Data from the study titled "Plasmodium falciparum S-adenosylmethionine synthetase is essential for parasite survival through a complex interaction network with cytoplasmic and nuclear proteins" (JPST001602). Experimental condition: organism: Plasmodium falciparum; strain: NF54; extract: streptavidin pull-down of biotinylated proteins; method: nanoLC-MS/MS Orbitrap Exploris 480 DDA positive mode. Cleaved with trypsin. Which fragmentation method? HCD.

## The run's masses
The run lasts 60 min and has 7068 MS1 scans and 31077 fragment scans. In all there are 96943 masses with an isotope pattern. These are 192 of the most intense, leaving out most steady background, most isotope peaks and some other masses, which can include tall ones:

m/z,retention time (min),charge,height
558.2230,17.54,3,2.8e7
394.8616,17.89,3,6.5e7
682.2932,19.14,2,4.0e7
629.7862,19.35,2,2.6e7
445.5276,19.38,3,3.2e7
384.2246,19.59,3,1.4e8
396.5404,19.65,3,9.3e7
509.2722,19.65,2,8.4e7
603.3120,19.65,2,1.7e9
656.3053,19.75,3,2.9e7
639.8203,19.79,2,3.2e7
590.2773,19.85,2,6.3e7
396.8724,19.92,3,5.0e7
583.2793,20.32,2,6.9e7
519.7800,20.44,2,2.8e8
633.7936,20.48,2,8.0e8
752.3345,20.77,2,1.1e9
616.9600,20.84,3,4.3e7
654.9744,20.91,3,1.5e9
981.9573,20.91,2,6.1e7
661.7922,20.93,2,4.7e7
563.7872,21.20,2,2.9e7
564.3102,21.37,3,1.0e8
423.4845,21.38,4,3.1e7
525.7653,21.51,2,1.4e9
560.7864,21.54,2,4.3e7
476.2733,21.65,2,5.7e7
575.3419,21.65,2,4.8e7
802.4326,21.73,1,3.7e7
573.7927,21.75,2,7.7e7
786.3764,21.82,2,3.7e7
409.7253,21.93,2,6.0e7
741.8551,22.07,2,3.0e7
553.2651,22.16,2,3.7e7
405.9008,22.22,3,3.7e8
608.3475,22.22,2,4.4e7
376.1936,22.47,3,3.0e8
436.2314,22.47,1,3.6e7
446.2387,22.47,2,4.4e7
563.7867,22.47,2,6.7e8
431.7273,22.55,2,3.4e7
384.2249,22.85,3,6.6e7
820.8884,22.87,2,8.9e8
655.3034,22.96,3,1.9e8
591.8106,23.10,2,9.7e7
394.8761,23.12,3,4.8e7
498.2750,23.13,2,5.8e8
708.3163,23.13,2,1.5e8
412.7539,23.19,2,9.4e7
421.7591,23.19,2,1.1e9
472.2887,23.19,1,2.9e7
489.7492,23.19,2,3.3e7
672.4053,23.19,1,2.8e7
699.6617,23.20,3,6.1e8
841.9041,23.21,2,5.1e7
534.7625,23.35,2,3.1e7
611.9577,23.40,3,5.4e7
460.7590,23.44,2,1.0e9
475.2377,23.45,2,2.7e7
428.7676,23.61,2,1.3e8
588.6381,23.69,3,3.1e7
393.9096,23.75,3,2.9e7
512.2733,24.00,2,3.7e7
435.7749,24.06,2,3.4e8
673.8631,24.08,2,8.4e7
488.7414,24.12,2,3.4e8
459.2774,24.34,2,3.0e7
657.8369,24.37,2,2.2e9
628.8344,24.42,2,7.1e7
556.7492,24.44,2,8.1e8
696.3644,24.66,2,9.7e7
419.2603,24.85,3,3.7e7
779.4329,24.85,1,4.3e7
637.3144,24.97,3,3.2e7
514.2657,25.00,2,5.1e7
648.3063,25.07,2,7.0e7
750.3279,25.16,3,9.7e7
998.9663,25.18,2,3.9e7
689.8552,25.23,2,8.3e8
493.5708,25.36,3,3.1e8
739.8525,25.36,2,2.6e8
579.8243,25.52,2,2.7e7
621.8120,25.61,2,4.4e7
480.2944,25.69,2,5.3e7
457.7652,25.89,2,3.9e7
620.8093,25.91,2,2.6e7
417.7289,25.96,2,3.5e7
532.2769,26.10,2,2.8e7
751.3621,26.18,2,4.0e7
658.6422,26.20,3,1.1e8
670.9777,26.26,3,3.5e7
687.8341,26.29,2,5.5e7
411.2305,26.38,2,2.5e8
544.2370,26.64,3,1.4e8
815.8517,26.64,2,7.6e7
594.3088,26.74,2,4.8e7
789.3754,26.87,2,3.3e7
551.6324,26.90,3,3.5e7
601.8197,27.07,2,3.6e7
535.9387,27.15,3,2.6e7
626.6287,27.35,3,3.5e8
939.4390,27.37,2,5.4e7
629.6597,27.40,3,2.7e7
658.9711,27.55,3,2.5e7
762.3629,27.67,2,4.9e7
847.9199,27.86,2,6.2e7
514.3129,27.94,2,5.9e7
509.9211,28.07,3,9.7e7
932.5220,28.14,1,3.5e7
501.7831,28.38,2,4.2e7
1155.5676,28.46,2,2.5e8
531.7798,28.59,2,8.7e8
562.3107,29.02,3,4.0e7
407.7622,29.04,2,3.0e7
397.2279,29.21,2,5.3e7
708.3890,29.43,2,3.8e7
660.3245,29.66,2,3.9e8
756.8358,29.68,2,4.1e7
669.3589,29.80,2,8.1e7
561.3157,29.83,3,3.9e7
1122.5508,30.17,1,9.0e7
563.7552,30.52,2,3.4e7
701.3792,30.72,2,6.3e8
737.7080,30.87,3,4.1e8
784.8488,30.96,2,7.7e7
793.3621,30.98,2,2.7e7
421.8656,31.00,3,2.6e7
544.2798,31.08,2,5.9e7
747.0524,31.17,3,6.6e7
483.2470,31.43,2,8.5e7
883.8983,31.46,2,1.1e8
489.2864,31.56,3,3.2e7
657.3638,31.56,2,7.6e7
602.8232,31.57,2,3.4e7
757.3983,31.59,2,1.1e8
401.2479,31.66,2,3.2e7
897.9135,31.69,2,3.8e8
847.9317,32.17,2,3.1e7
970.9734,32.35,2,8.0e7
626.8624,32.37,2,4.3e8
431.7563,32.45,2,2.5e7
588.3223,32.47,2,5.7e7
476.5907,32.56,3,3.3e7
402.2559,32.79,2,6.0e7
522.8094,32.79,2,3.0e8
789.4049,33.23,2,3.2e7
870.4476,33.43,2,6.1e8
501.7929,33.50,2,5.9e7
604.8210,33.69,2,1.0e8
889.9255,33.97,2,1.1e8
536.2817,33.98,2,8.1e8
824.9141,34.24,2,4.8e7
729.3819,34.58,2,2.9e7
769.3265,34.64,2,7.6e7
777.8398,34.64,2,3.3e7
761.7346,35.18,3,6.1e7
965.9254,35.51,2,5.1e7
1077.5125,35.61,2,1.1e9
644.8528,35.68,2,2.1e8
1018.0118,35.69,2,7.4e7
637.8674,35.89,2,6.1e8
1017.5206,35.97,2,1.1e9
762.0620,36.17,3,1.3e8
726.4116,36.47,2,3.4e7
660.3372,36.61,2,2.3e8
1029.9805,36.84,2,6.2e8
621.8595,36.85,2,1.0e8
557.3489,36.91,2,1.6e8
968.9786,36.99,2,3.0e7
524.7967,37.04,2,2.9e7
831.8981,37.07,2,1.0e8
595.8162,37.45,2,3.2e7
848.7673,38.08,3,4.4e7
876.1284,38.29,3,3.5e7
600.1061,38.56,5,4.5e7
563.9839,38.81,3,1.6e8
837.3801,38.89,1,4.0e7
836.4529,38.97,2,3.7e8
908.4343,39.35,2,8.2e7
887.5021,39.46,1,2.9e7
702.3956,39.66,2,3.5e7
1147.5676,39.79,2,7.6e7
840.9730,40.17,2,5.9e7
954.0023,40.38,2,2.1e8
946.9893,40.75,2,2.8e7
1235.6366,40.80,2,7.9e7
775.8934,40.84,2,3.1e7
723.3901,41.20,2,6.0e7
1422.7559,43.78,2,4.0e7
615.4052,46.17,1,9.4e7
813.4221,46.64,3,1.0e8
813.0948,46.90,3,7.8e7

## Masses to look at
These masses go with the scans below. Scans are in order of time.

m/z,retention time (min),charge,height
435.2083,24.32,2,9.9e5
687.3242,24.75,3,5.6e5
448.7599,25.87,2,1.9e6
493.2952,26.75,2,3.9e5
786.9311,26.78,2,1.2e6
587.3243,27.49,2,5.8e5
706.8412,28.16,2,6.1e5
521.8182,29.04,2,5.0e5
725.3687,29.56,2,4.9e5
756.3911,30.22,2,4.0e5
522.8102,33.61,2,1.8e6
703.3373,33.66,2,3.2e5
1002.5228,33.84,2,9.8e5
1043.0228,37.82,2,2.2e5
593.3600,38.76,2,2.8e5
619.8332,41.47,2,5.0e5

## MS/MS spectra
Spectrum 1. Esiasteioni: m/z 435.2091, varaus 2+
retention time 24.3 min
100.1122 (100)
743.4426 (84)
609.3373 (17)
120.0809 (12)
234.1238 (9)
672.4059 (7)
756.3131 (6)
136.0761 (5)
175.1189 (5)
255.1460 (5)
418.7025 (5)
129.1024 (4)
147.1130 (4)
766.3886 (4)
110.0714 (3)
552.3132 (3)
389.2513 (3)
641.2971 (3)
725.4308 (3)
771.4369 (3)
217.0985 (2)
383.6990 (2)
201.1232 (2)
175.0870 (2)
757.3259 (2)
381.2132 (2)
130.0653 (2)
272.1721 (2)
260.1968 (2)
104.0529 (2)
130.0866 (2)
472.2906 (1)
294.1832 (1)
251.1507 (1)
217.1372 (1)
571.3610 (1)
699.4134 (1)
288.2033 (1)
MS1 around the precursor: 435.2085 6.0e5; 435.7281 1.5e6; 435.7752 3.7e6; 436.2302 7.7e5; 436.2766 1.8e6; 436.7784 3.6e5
Best match: IDMESFK (90%)
Ion assignments:
ion	m/z
imm(M)	104.0529
imm(F)	120.0809
y1-H2O	129.1024
y1-NH3	130.0866
y1	147.1130
a2	201.1232
y2	294.1832
y3	381.2132
y5	641.2971

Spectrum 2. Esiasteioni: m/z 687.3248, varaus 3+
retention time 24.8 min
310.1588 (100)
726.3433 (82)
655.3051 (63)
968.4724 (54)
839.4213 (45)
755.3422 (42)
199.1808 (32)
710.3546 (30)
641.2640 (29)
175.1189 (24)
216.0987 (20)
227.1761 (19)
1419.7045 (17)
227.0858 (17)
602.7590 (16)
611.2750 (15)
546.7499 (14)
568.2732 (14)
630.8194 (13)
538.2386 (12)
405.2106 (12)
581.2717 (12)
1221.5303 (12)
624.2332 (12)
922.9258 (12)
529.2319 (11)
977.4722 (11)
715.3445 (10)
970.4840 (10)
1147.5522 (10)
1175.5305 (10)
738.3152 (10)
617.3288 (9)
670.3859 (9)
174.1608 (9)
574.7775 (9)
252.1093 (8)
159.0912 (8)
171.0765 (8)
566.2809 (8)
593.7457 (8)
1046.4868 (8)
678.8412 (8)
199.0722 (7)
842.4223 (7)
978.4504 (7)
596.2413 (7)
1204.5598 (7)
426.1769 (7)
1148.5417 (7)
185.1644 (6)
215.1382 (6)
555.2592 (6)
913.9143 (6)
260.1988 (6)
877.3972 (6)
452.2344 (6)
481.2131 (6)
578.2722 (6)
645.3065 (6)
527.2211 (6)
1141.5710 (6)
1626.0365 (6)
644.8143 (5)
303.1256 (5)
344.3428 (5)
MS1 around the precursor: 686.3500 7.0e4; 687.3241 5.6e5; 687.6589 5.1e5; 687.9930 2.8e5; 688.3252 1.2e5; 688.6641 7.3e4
Best match: TNSSHNPK(bio)ELASYTER (90%)
Ion assignments:
ion	m/z
y1	175.1189
b2-NH3	199.0722
b2	216.0987
int HN	252.1093
b3	303.1256
y3	405.2106
int NSSH	426.1769
int PK(bio)	452.2344
b5	527.2211
b8-NH3^2+	538.2386
b8^2+	546.7499
y4	568.2732
int PK(bio)E	581.2717
b9-NH3^2+	602.7590
b9^2+	611.2750
b6-NH3	624.2332
b6	641.2640
y5	655.3051
y10^2+	710.3546
y6	726.3433
b7	738.3152
y7	839.4213
y14-H2O^2+	913.9143
y14^2+	922.9258
y8	968.4724
b9	1221.5303
y10	1419.7045

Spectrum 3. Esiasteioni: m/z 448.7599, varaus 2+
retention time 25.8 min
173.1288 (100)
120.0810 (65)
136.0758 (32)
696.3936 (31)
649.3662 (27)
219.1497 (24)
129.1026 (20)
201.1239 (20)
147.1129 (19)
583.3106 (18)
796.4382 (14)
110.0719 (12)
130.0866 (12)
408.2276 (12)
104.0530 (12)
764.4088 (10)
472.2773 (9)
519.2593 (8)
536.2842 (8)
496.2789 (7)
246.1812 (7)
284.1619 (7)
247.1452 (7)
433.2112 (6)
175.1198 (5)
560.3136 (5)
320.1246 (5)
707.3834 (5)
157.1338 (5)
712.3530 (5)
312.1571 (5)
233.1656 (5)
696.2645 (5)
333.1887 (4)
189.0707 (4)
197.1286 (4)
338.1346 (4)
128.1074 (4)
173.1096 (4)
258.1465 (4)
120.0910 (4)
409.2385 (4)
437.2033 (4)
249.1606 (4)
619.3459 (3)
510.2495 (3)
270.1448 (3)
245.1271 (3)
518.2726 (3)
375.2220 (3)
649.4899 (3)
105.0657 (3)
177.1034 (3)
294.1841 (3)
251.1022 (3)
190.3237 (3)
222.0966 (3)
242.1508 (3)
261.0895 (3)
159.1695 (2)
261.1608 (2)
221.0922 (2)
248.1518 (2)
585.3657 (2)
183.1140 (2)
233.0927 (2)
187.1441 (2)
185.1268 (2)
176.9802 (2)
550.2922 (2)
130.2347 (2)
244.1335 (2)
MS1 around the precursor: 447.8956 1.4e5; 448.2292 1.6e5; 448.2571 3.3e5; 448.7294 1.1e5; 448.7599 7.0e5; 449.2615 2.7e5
Best match: SIISSYVK (99%)
Ion assignments:
ion	m/z
y1-H2O	129.1026
y1-NH3	130.0866
imm(Y)	136.0758
y1	147.1129
a2	173.1288
b2-H2O	183.1140
b2	201.1239
y2	246.1812
int SSY-H2O	320.1246
int SSY	338.1346
int SSYV	437.2033
y4	496.2789
y5	583.3106
y6	696.3936

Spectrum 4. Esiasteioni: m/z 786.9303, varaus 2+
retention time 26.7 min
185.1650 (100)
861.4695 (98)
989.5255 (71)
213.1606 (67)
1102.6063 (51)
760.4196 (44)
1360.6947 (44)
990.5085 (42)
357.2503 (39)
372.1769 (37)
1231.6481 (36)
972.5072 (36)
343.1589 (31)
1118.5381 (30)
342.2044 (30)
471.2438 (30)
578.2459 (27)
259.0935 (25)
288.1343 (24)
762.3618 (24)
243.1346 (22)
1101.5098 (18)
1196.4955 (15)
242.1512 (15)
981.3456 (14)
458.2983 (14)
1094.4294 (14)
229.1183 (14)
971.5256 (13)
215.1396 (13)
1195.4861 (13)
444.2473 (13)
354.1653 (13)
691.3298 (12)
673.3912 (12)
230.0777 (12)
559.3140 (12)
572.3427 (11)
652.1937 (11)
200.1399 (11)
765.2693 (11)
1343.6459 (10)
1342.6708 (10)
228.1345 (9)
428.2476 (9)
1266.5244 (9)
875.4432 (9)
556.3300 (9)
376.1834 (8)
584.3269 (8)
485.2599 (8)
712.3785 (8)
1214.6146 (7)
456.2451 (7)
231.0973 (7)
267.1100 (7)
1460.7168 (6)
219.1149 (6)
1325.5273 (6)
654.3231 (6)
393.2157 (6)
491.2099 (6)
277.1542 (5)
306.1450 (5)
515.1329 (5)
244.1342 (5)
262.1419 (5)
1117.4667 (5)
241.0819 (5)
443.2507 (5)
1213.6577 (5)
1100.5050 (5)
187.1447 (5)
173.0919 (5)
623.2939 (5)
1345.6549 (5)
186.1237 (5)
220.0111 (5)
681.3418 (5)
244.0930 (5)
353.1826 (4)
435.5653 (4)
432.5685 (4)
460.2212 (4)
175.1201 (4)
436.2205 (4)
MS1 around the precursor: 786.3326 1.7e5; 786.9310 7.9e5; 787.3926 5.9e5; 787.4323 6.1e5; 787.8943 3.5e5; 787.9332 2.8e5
Best match: VLEELQTSTNTPLK (99%)
Ion assignments:
ion	m/z
a2	185.1650
b2	213.1606
int LE-CO	215.1396
int EE-CO	231.0973
int EE-H2O	241.0819
int LQ	242.1512
int LE	243.1346
int EE	259.0935
b3	342.2044
int LEE-H2O	354.1653
y3	357.2503
int LEE	372.1769
a4	443.2507
y4	458.2983
b4	471.2438
int LEEL	485.2599
a5	556.3300
y5	572.3427
b5	584.3269
y6	673.3912
b6	712.3785
y7	760.4196
y8	861.4695
y9-H2O	971.5256
y9-NH3	972.5072
y9	989.5255
y10	1102.6063
y11-H2O	1213.6577
y11-NH3	1214.6146
y11	1231.6481
y12-H2O	1342.6708
y12-NH3	1343.6459
y12	1360.6947
Likely interfering peptide: IDNIQDIAISDNDK (2+), giving b2 229.1183, y2 262.1419, b3 343.1589, y3 376.1834, b4 456.2451, y4 491.2099, y6 691.3298, y7 762.3618, y8 875.4432, y10 1118.5381, y12 1345.6549

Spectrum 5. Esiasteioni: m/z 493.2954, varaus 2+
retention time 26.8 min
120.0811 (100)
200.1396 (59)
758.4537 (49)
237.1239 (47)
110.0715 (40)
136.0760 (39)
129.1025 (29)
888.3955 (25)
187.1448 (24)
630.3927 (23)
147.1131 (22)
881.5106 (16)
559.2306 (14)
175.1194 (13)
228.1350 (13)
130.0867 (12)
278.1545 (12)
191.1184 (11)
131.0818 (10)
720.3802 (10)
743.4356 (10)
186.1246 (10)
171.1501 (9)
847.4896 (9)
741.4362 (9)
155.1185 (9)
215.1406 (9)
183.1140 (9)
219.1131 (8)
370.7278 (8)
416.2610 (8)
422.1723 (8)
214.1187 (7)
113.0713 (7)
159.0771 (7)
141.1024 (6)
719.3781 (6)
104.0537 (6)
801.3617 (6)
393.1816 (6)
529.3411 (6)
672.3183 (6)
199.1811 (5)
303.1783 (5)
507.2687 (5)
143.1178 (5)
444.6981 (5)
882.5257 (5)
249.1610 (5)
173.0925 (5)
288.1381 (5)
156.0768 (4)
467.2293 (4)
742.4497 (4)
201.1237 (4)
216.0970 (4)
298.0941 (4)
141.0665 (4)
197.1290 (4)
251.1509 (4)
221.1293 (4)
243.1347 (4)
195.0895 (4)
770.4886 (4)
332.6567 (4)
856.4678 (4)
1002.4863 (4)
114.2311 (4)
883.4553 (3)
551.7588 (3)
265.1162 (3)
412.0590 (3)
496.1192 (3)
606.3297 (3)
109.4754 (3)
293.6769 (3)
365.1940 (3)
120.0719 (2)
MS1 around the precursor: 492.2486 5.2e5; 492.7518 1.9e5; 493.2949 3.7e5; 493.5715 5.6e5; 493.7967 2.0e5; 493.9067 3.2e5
Best match: NIQTLLQR (99%)
Ion assignments:
ion	m/z
y1	175.1194
a2	200.1396
b2	228.1350
y2	303.1783
y6-H2O^2+	370.7278
y3	416.2610
y5	630.3927
y6	758.4537
Likely interfering peptide: GTFATLSELHC(cam)DK (3+), giving y1 147.1131, b2 159.0771, y3 422.1723, y4 559.2306, y5 672.3183, y6 801.3617, y7 888.3955

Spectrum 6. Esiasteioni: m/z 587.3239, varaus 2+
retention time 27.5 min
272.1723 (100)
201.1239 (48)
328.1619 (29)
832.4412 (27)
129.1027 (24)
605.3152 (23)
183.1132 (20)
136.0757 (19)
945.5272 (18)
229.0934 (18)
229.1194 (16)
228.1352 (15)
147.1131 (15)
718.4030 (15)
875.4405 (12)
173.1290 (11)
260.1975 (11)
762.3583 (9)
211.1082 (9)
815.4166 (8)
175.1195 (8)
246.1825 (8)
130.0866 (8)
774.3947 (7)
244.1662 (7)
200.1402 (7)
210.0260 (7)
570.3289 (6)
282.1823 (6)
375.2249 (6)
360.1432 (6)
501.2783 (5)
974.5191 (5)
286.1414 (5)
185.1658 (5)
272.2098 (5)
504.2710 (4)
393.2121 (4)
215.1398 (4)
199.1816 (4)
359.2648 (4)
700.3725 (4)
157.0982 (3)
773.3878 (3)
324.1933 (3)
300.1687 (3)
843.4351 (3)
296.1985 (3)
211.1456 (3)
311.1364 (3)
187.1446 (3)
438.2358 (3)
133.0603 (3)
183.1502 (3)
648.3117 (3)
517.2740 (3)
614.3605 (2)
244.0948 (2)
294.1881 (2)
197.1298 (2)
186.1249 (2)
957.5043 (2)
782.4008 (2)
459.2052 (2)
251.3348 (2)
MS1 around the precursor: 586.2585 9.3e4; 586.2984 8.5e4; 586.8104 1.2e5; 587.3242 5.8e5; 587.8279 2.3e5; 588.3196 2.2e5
Best match: EVLNITEEVK (99%)
Ion assignments:
ion	m/z
y1-H2O	129.1027
y1-NH3	130.0866
y1	147.1131
a2	201.1239
b2-H2O	211.1082
b2	229.1194
y2	246.1825
b3-H2O	324.1933
int TEE	360.1432
y3	375.2249
b4-H2O	438.2358
y4	504.2710
y5	605.3152
y6	718.4030
b7-NH3	782.4008
y7-NH3	815.4166
y7	832.4412
y8	945.5272

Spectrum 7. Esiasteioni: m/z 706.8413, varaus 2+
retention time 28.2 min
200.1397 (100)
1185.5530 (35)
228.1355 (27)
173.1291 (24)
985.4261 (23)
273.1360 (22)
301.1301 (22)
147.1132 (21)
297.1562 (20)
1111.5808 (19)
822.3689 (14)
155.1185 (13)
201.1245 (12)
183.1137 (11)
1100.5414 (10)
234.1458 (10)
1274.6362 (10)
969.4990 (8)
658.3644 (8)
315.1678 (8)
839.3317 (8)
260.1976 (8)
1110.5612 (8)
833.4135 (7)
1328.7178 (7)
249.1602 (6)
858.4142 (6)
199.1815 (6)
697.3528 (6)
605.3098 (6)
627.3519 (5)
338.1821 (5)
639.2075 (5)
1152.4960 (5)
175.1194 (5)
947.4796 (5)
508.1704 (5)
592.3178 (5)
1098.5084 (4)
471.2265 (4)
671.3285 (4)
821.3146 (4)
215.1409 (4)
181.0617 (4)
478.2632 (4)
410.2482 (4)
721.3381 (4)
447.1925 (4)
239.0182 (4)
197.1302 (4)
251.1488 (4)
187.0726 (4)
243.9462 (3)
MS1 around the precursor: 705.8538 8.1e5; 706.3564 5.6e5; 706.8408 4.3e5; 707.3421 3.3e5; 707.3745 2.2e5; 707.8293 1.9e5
Best match: NISIYDDNMISK (99%)
Ion assignments:
ion	m/z
y1	147.1132
int IS-CO	173.1291
int IS-H2O	183.1137
a2	200.1397
int IS	201.1245
b2	228.1355
y2	234.1458
b3-H2O	297.1562
b3	315.1678
int YDDN	508.1704
y5	592.3178
y7	822.3689
y8	985.4261
y9	1098.5084
y10	1185.5530

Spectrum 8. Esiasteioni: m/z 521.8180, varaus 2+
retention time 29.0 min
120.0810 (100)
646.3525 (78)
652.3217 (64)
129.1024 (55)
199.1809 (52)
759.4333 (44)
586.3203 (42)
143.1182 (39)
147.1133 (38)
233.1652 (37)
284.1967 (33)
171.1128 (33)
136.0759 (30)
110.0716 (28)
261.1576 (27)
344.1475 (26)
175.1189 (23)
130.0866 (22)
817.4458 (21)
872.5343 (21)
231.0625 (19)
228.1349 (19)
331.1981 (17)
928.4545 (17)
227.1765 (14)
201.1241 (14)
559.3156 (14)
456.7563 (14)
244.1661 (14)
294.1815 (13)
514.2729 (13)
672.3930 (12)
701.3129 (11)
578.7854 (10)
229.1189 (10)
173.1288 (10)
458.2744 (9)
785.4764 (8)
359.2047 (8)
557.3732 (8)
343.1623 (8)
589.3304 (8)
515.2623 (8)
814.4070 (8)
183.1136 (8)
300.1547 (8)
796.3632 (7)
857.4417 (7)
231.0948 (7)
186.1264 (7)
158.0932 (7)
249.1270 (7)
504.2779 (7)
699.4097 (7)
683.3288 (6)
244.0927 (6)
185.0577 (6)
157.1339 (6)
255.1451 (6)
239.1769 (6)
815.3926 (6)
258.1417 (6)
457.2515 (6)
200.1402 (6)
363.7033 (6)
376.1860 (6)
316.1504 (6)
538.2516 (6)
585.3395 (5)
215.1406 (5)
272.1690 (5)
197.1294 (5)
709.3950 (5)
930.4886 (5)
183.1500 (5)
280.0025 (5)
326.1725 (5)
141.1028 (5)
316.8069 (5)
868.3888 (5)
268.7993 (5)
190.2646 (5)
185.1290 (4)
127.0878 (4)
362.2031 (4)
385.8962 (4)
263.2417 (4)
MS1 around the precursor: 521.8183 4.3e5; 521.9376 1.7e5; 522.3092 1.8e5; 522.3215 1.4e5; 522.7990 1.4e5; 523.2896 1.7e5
Best match: GILLSTVSPR (99%)
Ion assignments:
ion	m/z
a2	143.1182
y1-NH3	158.0932
b2	171.1128
y1	175.1189
y2-NH3	255.1451
y2	272.1690
b3	284.1967
y3	359.2047
y4	458.2744
y5	559.3156
y6	646.3525
y7	759.4333
y8	872.5343

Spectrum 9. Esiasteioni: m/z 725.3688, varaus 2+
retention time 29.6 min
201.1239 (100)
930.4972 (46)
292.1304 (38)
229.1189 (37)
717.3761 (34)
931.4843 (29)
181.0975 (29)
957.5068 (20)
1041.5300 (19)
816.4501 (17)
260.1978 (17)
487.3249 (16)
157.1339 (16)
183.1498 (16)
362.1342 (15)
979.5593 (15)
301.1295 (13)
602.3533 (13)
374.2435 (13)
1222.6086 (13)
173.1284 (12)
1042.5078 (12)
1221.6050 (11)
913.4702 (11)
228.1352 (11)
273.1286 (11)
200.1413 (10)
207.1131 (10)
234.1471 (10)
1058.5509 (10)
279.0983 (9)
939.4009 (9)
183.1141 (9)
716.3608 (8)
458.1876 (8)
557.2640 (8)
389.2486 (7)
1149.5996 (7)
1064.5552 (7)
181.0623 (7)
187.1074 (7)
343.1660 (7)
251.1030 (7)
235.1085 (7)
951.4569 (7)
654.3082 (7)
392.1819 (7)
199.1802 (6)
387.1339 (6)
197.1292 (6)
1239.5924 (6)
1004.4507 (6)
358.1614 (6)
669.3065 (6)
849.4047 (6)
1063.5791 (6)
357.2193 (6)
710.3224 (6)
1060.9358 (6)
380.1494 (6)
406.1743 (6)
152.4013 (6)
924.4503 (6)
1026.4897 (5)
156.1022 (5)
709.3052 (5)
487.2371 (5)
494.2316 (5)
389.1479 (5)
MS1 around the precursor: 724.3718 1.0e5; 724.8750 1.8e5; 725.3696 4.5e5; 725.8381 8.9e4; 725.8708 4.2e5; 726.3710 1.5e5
Best match: DIYQNVDDLNIK (99%)
Ion assignments:
ion	m/z
int LN-CO	200.1413
a2	201.1239
int LN	228.1352
b2	229.1189
y2	260.1978
int YQ	292.1304
y3-NH3	357.2193
y3	374.2435
b3	392.1819
int YQN	406.1743
int DDLN	458.1876
y4	487.3249
y5	602.3533
p-H2O^2+	716.3608
y6	717.3761
y7	816.4501
y8-NH3	913.4702
y8	930.4972
y9-NH3	1041.5300
y9	1058.5509
y10	1221.6050
y10 iso1	1222.6086

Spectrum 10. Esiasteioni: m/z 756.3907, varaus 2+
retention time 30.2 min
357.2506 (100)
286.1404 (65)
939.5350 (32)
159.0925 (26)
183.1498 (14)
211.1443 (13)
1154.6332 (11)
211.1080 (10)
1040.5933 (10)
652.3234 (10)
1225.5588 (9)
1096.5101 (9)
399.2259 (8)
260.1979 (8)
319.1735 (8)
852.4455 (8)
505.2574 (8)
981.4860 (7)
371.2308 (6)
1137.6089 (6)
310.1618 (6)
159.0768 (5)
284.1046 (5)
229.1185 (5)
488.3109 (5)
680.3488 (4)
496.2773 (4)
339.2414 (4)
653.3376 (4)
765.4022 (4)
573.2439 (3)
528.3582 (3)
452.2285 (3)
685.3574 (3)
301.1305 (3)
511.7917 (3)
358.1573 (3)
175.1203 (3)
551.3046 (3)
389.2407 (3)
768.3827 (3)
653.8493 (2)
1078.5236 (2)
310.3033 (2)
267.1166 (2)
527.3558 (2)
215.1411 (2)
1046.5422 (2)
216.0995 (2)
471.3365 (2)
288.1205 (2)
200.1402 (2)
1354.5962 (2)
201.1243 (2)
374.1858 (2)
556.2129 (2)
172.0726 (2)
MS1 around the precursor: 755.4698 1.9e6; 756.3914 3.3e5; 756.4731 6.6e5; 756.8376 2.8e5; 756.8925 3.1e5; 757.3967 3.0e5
Best match: LDENTKMEIYKK (25%)
Ion assignments:
ion	m/z
a2	201.1243
b2-H2O	211.1080
b2	229.1185
b3	358.1573
y8-H2O^2+	511.7917
b5	573.2439
y7	939.5350
y8	1040.5933
y9-NH3	1137.6089
y9	1154.6332
Likely interfering peptide: TGEEDESLFWSGR (2+), giving b2 159.0768, y1 175.1203, b3 288.1205, y3 319.1735, y5 652.3234, y6 765.4022, y8 981.4860, y9 1096.5101, y11 1354.5962

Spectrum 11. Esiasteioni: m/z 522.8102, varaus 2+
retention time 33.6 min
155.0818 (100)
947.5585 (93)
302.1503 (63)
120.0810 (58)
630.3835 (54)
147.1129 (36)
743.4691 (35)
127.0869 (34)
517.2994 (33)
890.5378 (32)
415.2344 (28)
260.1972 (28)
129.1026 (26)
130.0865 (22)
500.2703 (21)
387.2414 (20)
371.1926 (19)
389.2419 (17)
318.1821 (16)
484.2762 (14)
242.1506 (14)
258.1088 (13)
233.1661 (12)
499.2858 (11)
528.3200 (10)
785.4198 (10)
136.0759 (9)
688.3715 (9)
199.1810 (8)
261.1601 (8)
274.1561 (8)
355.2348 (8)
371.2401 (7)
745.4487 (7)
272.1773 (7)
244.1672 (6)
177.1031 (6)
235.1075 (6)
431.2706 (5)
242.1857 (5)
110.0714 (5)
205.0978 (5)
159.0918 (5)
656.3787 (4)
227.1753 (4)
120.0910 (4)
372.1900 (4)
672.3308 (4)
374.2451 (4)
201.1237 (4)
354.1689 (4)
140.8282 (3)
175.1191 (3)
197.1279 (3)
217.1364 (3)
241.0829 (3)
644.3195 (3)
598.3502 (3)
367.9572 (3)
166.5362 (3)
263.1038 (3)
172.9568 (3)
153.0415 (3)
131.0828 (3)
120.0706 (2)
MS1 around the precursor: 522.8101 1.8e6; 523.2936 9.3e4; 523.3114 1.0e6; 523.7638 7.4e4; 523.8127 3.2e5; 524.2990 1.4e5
Best match: PGFIIQELK (99%)
Ion assignments:
ion	m/z
imm(F)	120.0810
a2	127.0869
y1-H2O	129.1026
y1-NH3	130.0865
y1	147.1129
b2	155.0818
int GF-CO	177.1031
int II-CO	199.1810
int GF	205.0978
int II	227.1753
int FI-CO	233.1661
int IQ	242.1506
y2-H2O	242.1857
int QE	258.1088
y2	260.1972
int FI	261.1601
a3	274.1561
b3	302.1503
int GFI	318.1821
int IIQ	355.2348
int IQE	371.1926
int FII	374.2451
a4	387.2414
y3	389.2419
b4	415.2344
int IIQE	484.2762
y4-H2O	499.2858
y4-NH3	500.2703
y4	517.2994
b5	528.3200
y5	630.3835
b6	656.3787
y6	743.4691
b7	785.4198
y7	890.5378
y8	947.5585

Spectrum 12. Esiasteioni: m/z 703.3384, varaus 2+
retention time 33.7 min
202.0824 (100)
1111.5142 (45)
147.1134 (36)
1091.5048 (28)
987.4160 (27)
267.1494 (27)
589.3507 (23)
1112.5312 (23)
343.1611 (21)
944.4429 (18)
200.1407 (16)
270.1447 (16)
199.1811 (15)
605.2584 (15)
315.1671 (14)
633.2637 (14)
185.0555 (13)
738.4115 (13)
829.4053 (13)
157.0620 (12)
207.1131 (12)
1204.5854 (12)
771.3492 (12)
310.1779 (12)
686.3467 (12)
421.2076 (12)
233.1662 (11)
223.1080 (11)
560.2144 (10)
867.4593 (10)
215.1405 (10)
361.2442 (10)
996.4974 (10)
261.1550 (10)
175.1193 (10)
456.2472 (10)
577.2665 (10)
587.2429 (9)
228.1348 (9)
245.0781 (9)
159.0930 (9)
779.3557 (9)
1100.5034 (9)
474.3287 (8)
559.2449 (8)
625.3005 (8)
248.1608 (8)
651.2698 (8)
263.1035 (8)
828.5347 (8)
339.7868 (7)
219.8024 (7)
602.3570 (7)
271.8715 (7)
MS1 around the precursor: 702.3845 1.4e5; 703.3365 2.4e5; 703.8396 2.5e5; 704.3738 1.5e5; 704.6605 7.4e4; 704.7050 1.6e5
Best match: SNIFDNLYEYK (99%)
Ion assignments:
ion	m/z
y1	147.1134
b2-NH3	185.0555
b2	202.0824
y2	310.1779
b3	315.1671
int DNL	343.1611
y3-H2O	421.2076
b5-H2O	559.2449
b5	577.2665
y6	829.4053
y7	944.4429
y8	1091.5048
y9	1204.5854

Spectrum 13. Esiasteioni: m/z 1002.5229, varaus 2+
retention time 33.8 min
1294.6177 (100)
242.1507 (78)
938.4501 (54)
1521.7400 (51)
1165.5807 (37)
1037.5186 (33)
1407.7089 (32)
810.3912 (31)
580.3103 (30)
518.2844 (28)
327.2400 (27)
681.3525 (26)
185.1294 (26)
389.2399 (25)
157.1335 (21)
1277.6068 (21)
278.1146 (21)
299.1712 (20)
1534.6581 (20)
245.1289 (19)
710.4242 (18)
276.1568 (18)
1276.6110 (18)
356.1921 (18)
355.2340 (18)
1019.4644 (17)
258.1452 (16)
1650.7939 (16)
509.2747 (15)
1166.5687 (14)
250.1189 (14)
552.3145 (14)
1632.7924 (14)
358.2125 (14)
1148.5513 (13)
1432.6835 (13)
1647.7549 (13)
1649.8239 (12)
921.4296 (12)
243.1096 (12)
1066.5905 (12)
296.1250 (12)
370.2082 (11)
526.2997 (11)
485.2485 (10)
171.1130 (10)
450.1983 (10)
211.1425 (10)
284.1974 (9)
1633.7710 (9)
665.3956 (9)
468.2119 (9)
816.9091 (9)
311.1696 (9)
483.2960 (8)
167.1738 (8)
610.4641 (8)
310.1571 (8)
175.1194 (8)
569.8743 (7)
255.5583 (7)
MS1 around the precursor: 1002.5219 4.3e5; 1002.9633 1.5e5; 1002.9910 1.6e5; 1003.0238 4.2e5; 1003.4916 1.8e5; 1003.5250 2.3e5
Best match: ALGLQNIEQVQEYEIEK (99%)
Ion assignments:
ion	m/z
a2	157.1335
int LG	171.1130
b2	185.1294
b3	242.1507
int QN	243.1096
y2-H2O	258.1452
y2	276.1568
int LGL	284.1974
int GLQ	299.1712
a4	327.2400
b4	355.2340
int LQN	356.1921
y3	389.2399
b5	483.2960
y4	518.2844
b6-NH3	580.3103
y5	681.3525
b7	710.4242
y6	810.3912
y7-NH3	921.4296
y7	938.4501
y8	1037.5186
b10	1066.5905
y9-NH3	1148.5513
y9	1165.5807
y10-H2O	1276.6110
y10-NH3	1277.6068
y10	1294.6177
y11	1407.7089
y12	1521.7400
y13-NH3	1632.7924
y13	1649.8239

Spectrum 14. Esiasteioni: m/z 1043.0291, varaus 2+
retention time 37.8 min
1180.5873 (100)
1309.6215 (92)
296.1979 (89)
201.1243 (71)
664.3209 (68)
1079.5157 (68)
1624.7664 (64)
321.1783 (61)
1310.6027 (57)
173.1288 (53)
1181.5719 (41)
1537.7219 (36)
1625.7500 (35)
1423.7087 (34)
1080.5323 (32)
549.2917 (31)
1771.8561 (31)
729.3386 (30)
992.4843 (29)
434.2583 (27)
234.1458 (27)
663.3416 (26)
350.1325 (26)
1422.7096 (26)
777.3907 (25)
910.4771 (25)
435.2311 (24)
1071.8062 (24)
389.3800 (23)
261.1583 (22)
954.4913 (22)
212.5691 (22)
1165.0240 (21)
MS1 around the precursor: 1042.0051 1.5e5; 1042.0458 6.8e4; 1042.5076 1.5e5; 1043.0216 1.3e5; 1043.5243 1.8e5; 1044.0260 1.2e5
Best match: ISIFSDLETSTNIDDISSK (90%)
Ion assignments:
ion	m/z
a2	173.1288
b2	201.1243
y2	234.1458
b3-H2O	296.1979
y3	321.1783
y4	434.2583
y5	549.2917
b6	663.3416
y6	664.3209
y7	777.3907
y9	992.4843
y10	1079.5157
y11	1180.5873
y12	1309.6215
y13	1422.7096
y13 iso1	1423.7087
y14	1537.7219
y15	1624.7664
y16	1771.8561

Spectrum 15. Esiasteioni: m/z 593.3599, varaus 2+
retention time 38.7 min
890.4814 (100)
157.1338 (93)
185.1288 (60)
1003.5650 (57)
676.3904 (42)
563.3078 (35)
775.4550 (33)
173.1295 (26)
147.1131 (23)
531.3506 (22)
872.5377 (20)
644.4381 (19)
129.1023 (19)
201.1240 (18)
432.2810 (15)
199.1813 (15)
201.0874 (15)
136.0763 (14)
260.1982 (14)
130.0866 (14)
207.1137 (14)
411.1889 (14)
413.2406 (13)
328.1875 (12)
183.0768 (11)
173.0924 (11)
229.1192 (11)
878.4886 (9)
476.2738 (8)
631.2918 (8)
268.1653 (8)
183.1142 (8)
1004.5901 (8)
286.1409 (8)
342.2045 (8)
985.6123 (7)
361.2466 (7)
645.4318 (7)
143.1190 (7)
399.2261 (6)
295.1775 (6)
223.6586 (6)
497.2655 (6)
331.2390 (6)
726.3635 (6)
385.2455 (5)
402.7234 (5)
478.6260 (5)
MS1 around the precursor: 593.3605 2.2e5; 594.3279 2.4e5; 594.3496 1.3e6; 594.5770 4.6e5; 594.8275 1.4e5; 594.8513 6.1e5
Best match: EALDLLVTAIK (99%)
Ion assignments:
ion	m/z
y1-H2O	129.1023
y1-NH3	130.0866
y1	147.1131
a2	173.0924
b2-H2O	183.0768
b2	201.0874
y2	260.1982
y3	331.2390
int LDL	342.2045
int LVTA	385.2455
b4-H2O	411.1889
int ALDL	413.2406
y4	432.2810
y5	531.3506
y6	644.4381
y8	872.5377
y9	985.6123

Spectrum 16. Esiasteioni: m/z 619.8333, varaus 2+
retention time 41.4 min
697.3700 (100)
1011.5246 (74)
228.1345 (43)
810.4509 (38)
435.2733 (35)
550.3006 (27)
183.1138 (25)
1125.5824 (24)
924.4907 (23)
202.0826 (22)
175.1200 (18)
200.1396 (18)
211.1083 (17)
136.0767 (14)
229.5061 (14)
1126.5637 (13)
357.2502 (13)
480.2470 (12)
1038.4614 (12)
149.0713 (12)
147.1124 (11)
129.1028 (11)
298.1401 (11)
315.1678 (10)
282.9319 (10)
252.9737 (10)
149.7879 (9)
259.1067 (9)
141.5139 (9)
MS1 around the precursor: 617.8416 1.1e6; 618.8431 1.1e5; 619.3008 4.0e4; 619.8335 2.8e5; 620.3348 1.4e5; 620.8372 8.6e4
Best match: LNSNIFDIFR (99%)
Ion assignments:
ion	m/z
y1	175.1200
a2	200.1396
int NS	202.0826
b2-NH3	211.1083
b2	228.1345
b3-NH3	298.1401
b3	315.1678
y3	435.2733
y4	550.3006
y5	697.3700
y6	810.4509
y7	924.4907
y8	1011.5246
y9	1125.5824

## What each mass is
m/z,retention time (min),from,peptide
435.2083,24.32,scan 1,IDMESFK
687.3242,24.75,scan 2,TNSSHNPK(bio)ELASYTER
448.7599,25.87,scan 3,SIISSYVK
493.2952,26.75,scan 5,NIQTLLQR
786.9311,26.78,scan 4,VLEELQTSTNTPLK
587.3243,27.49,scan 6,EVLNITEEVK
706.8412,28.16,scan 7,NISIYDDNMISK
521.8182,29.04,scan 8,GILLSTVSPR
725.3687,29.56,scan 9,DIYQNVDDLNIK
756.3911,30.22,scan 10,LDENTKMEIYKK (only a guess)
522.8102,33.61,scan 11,PGFIIQELK
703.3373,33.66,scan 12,SNIFDNLYEYK
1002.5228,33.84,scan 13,ALGLQNIEQVQEYEIEK
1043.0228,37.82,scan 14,ISIFSDLETSTNIDDISSK
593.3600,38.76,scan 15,EALDLLVTAIK
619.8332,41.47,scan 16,LNSNIFDIFR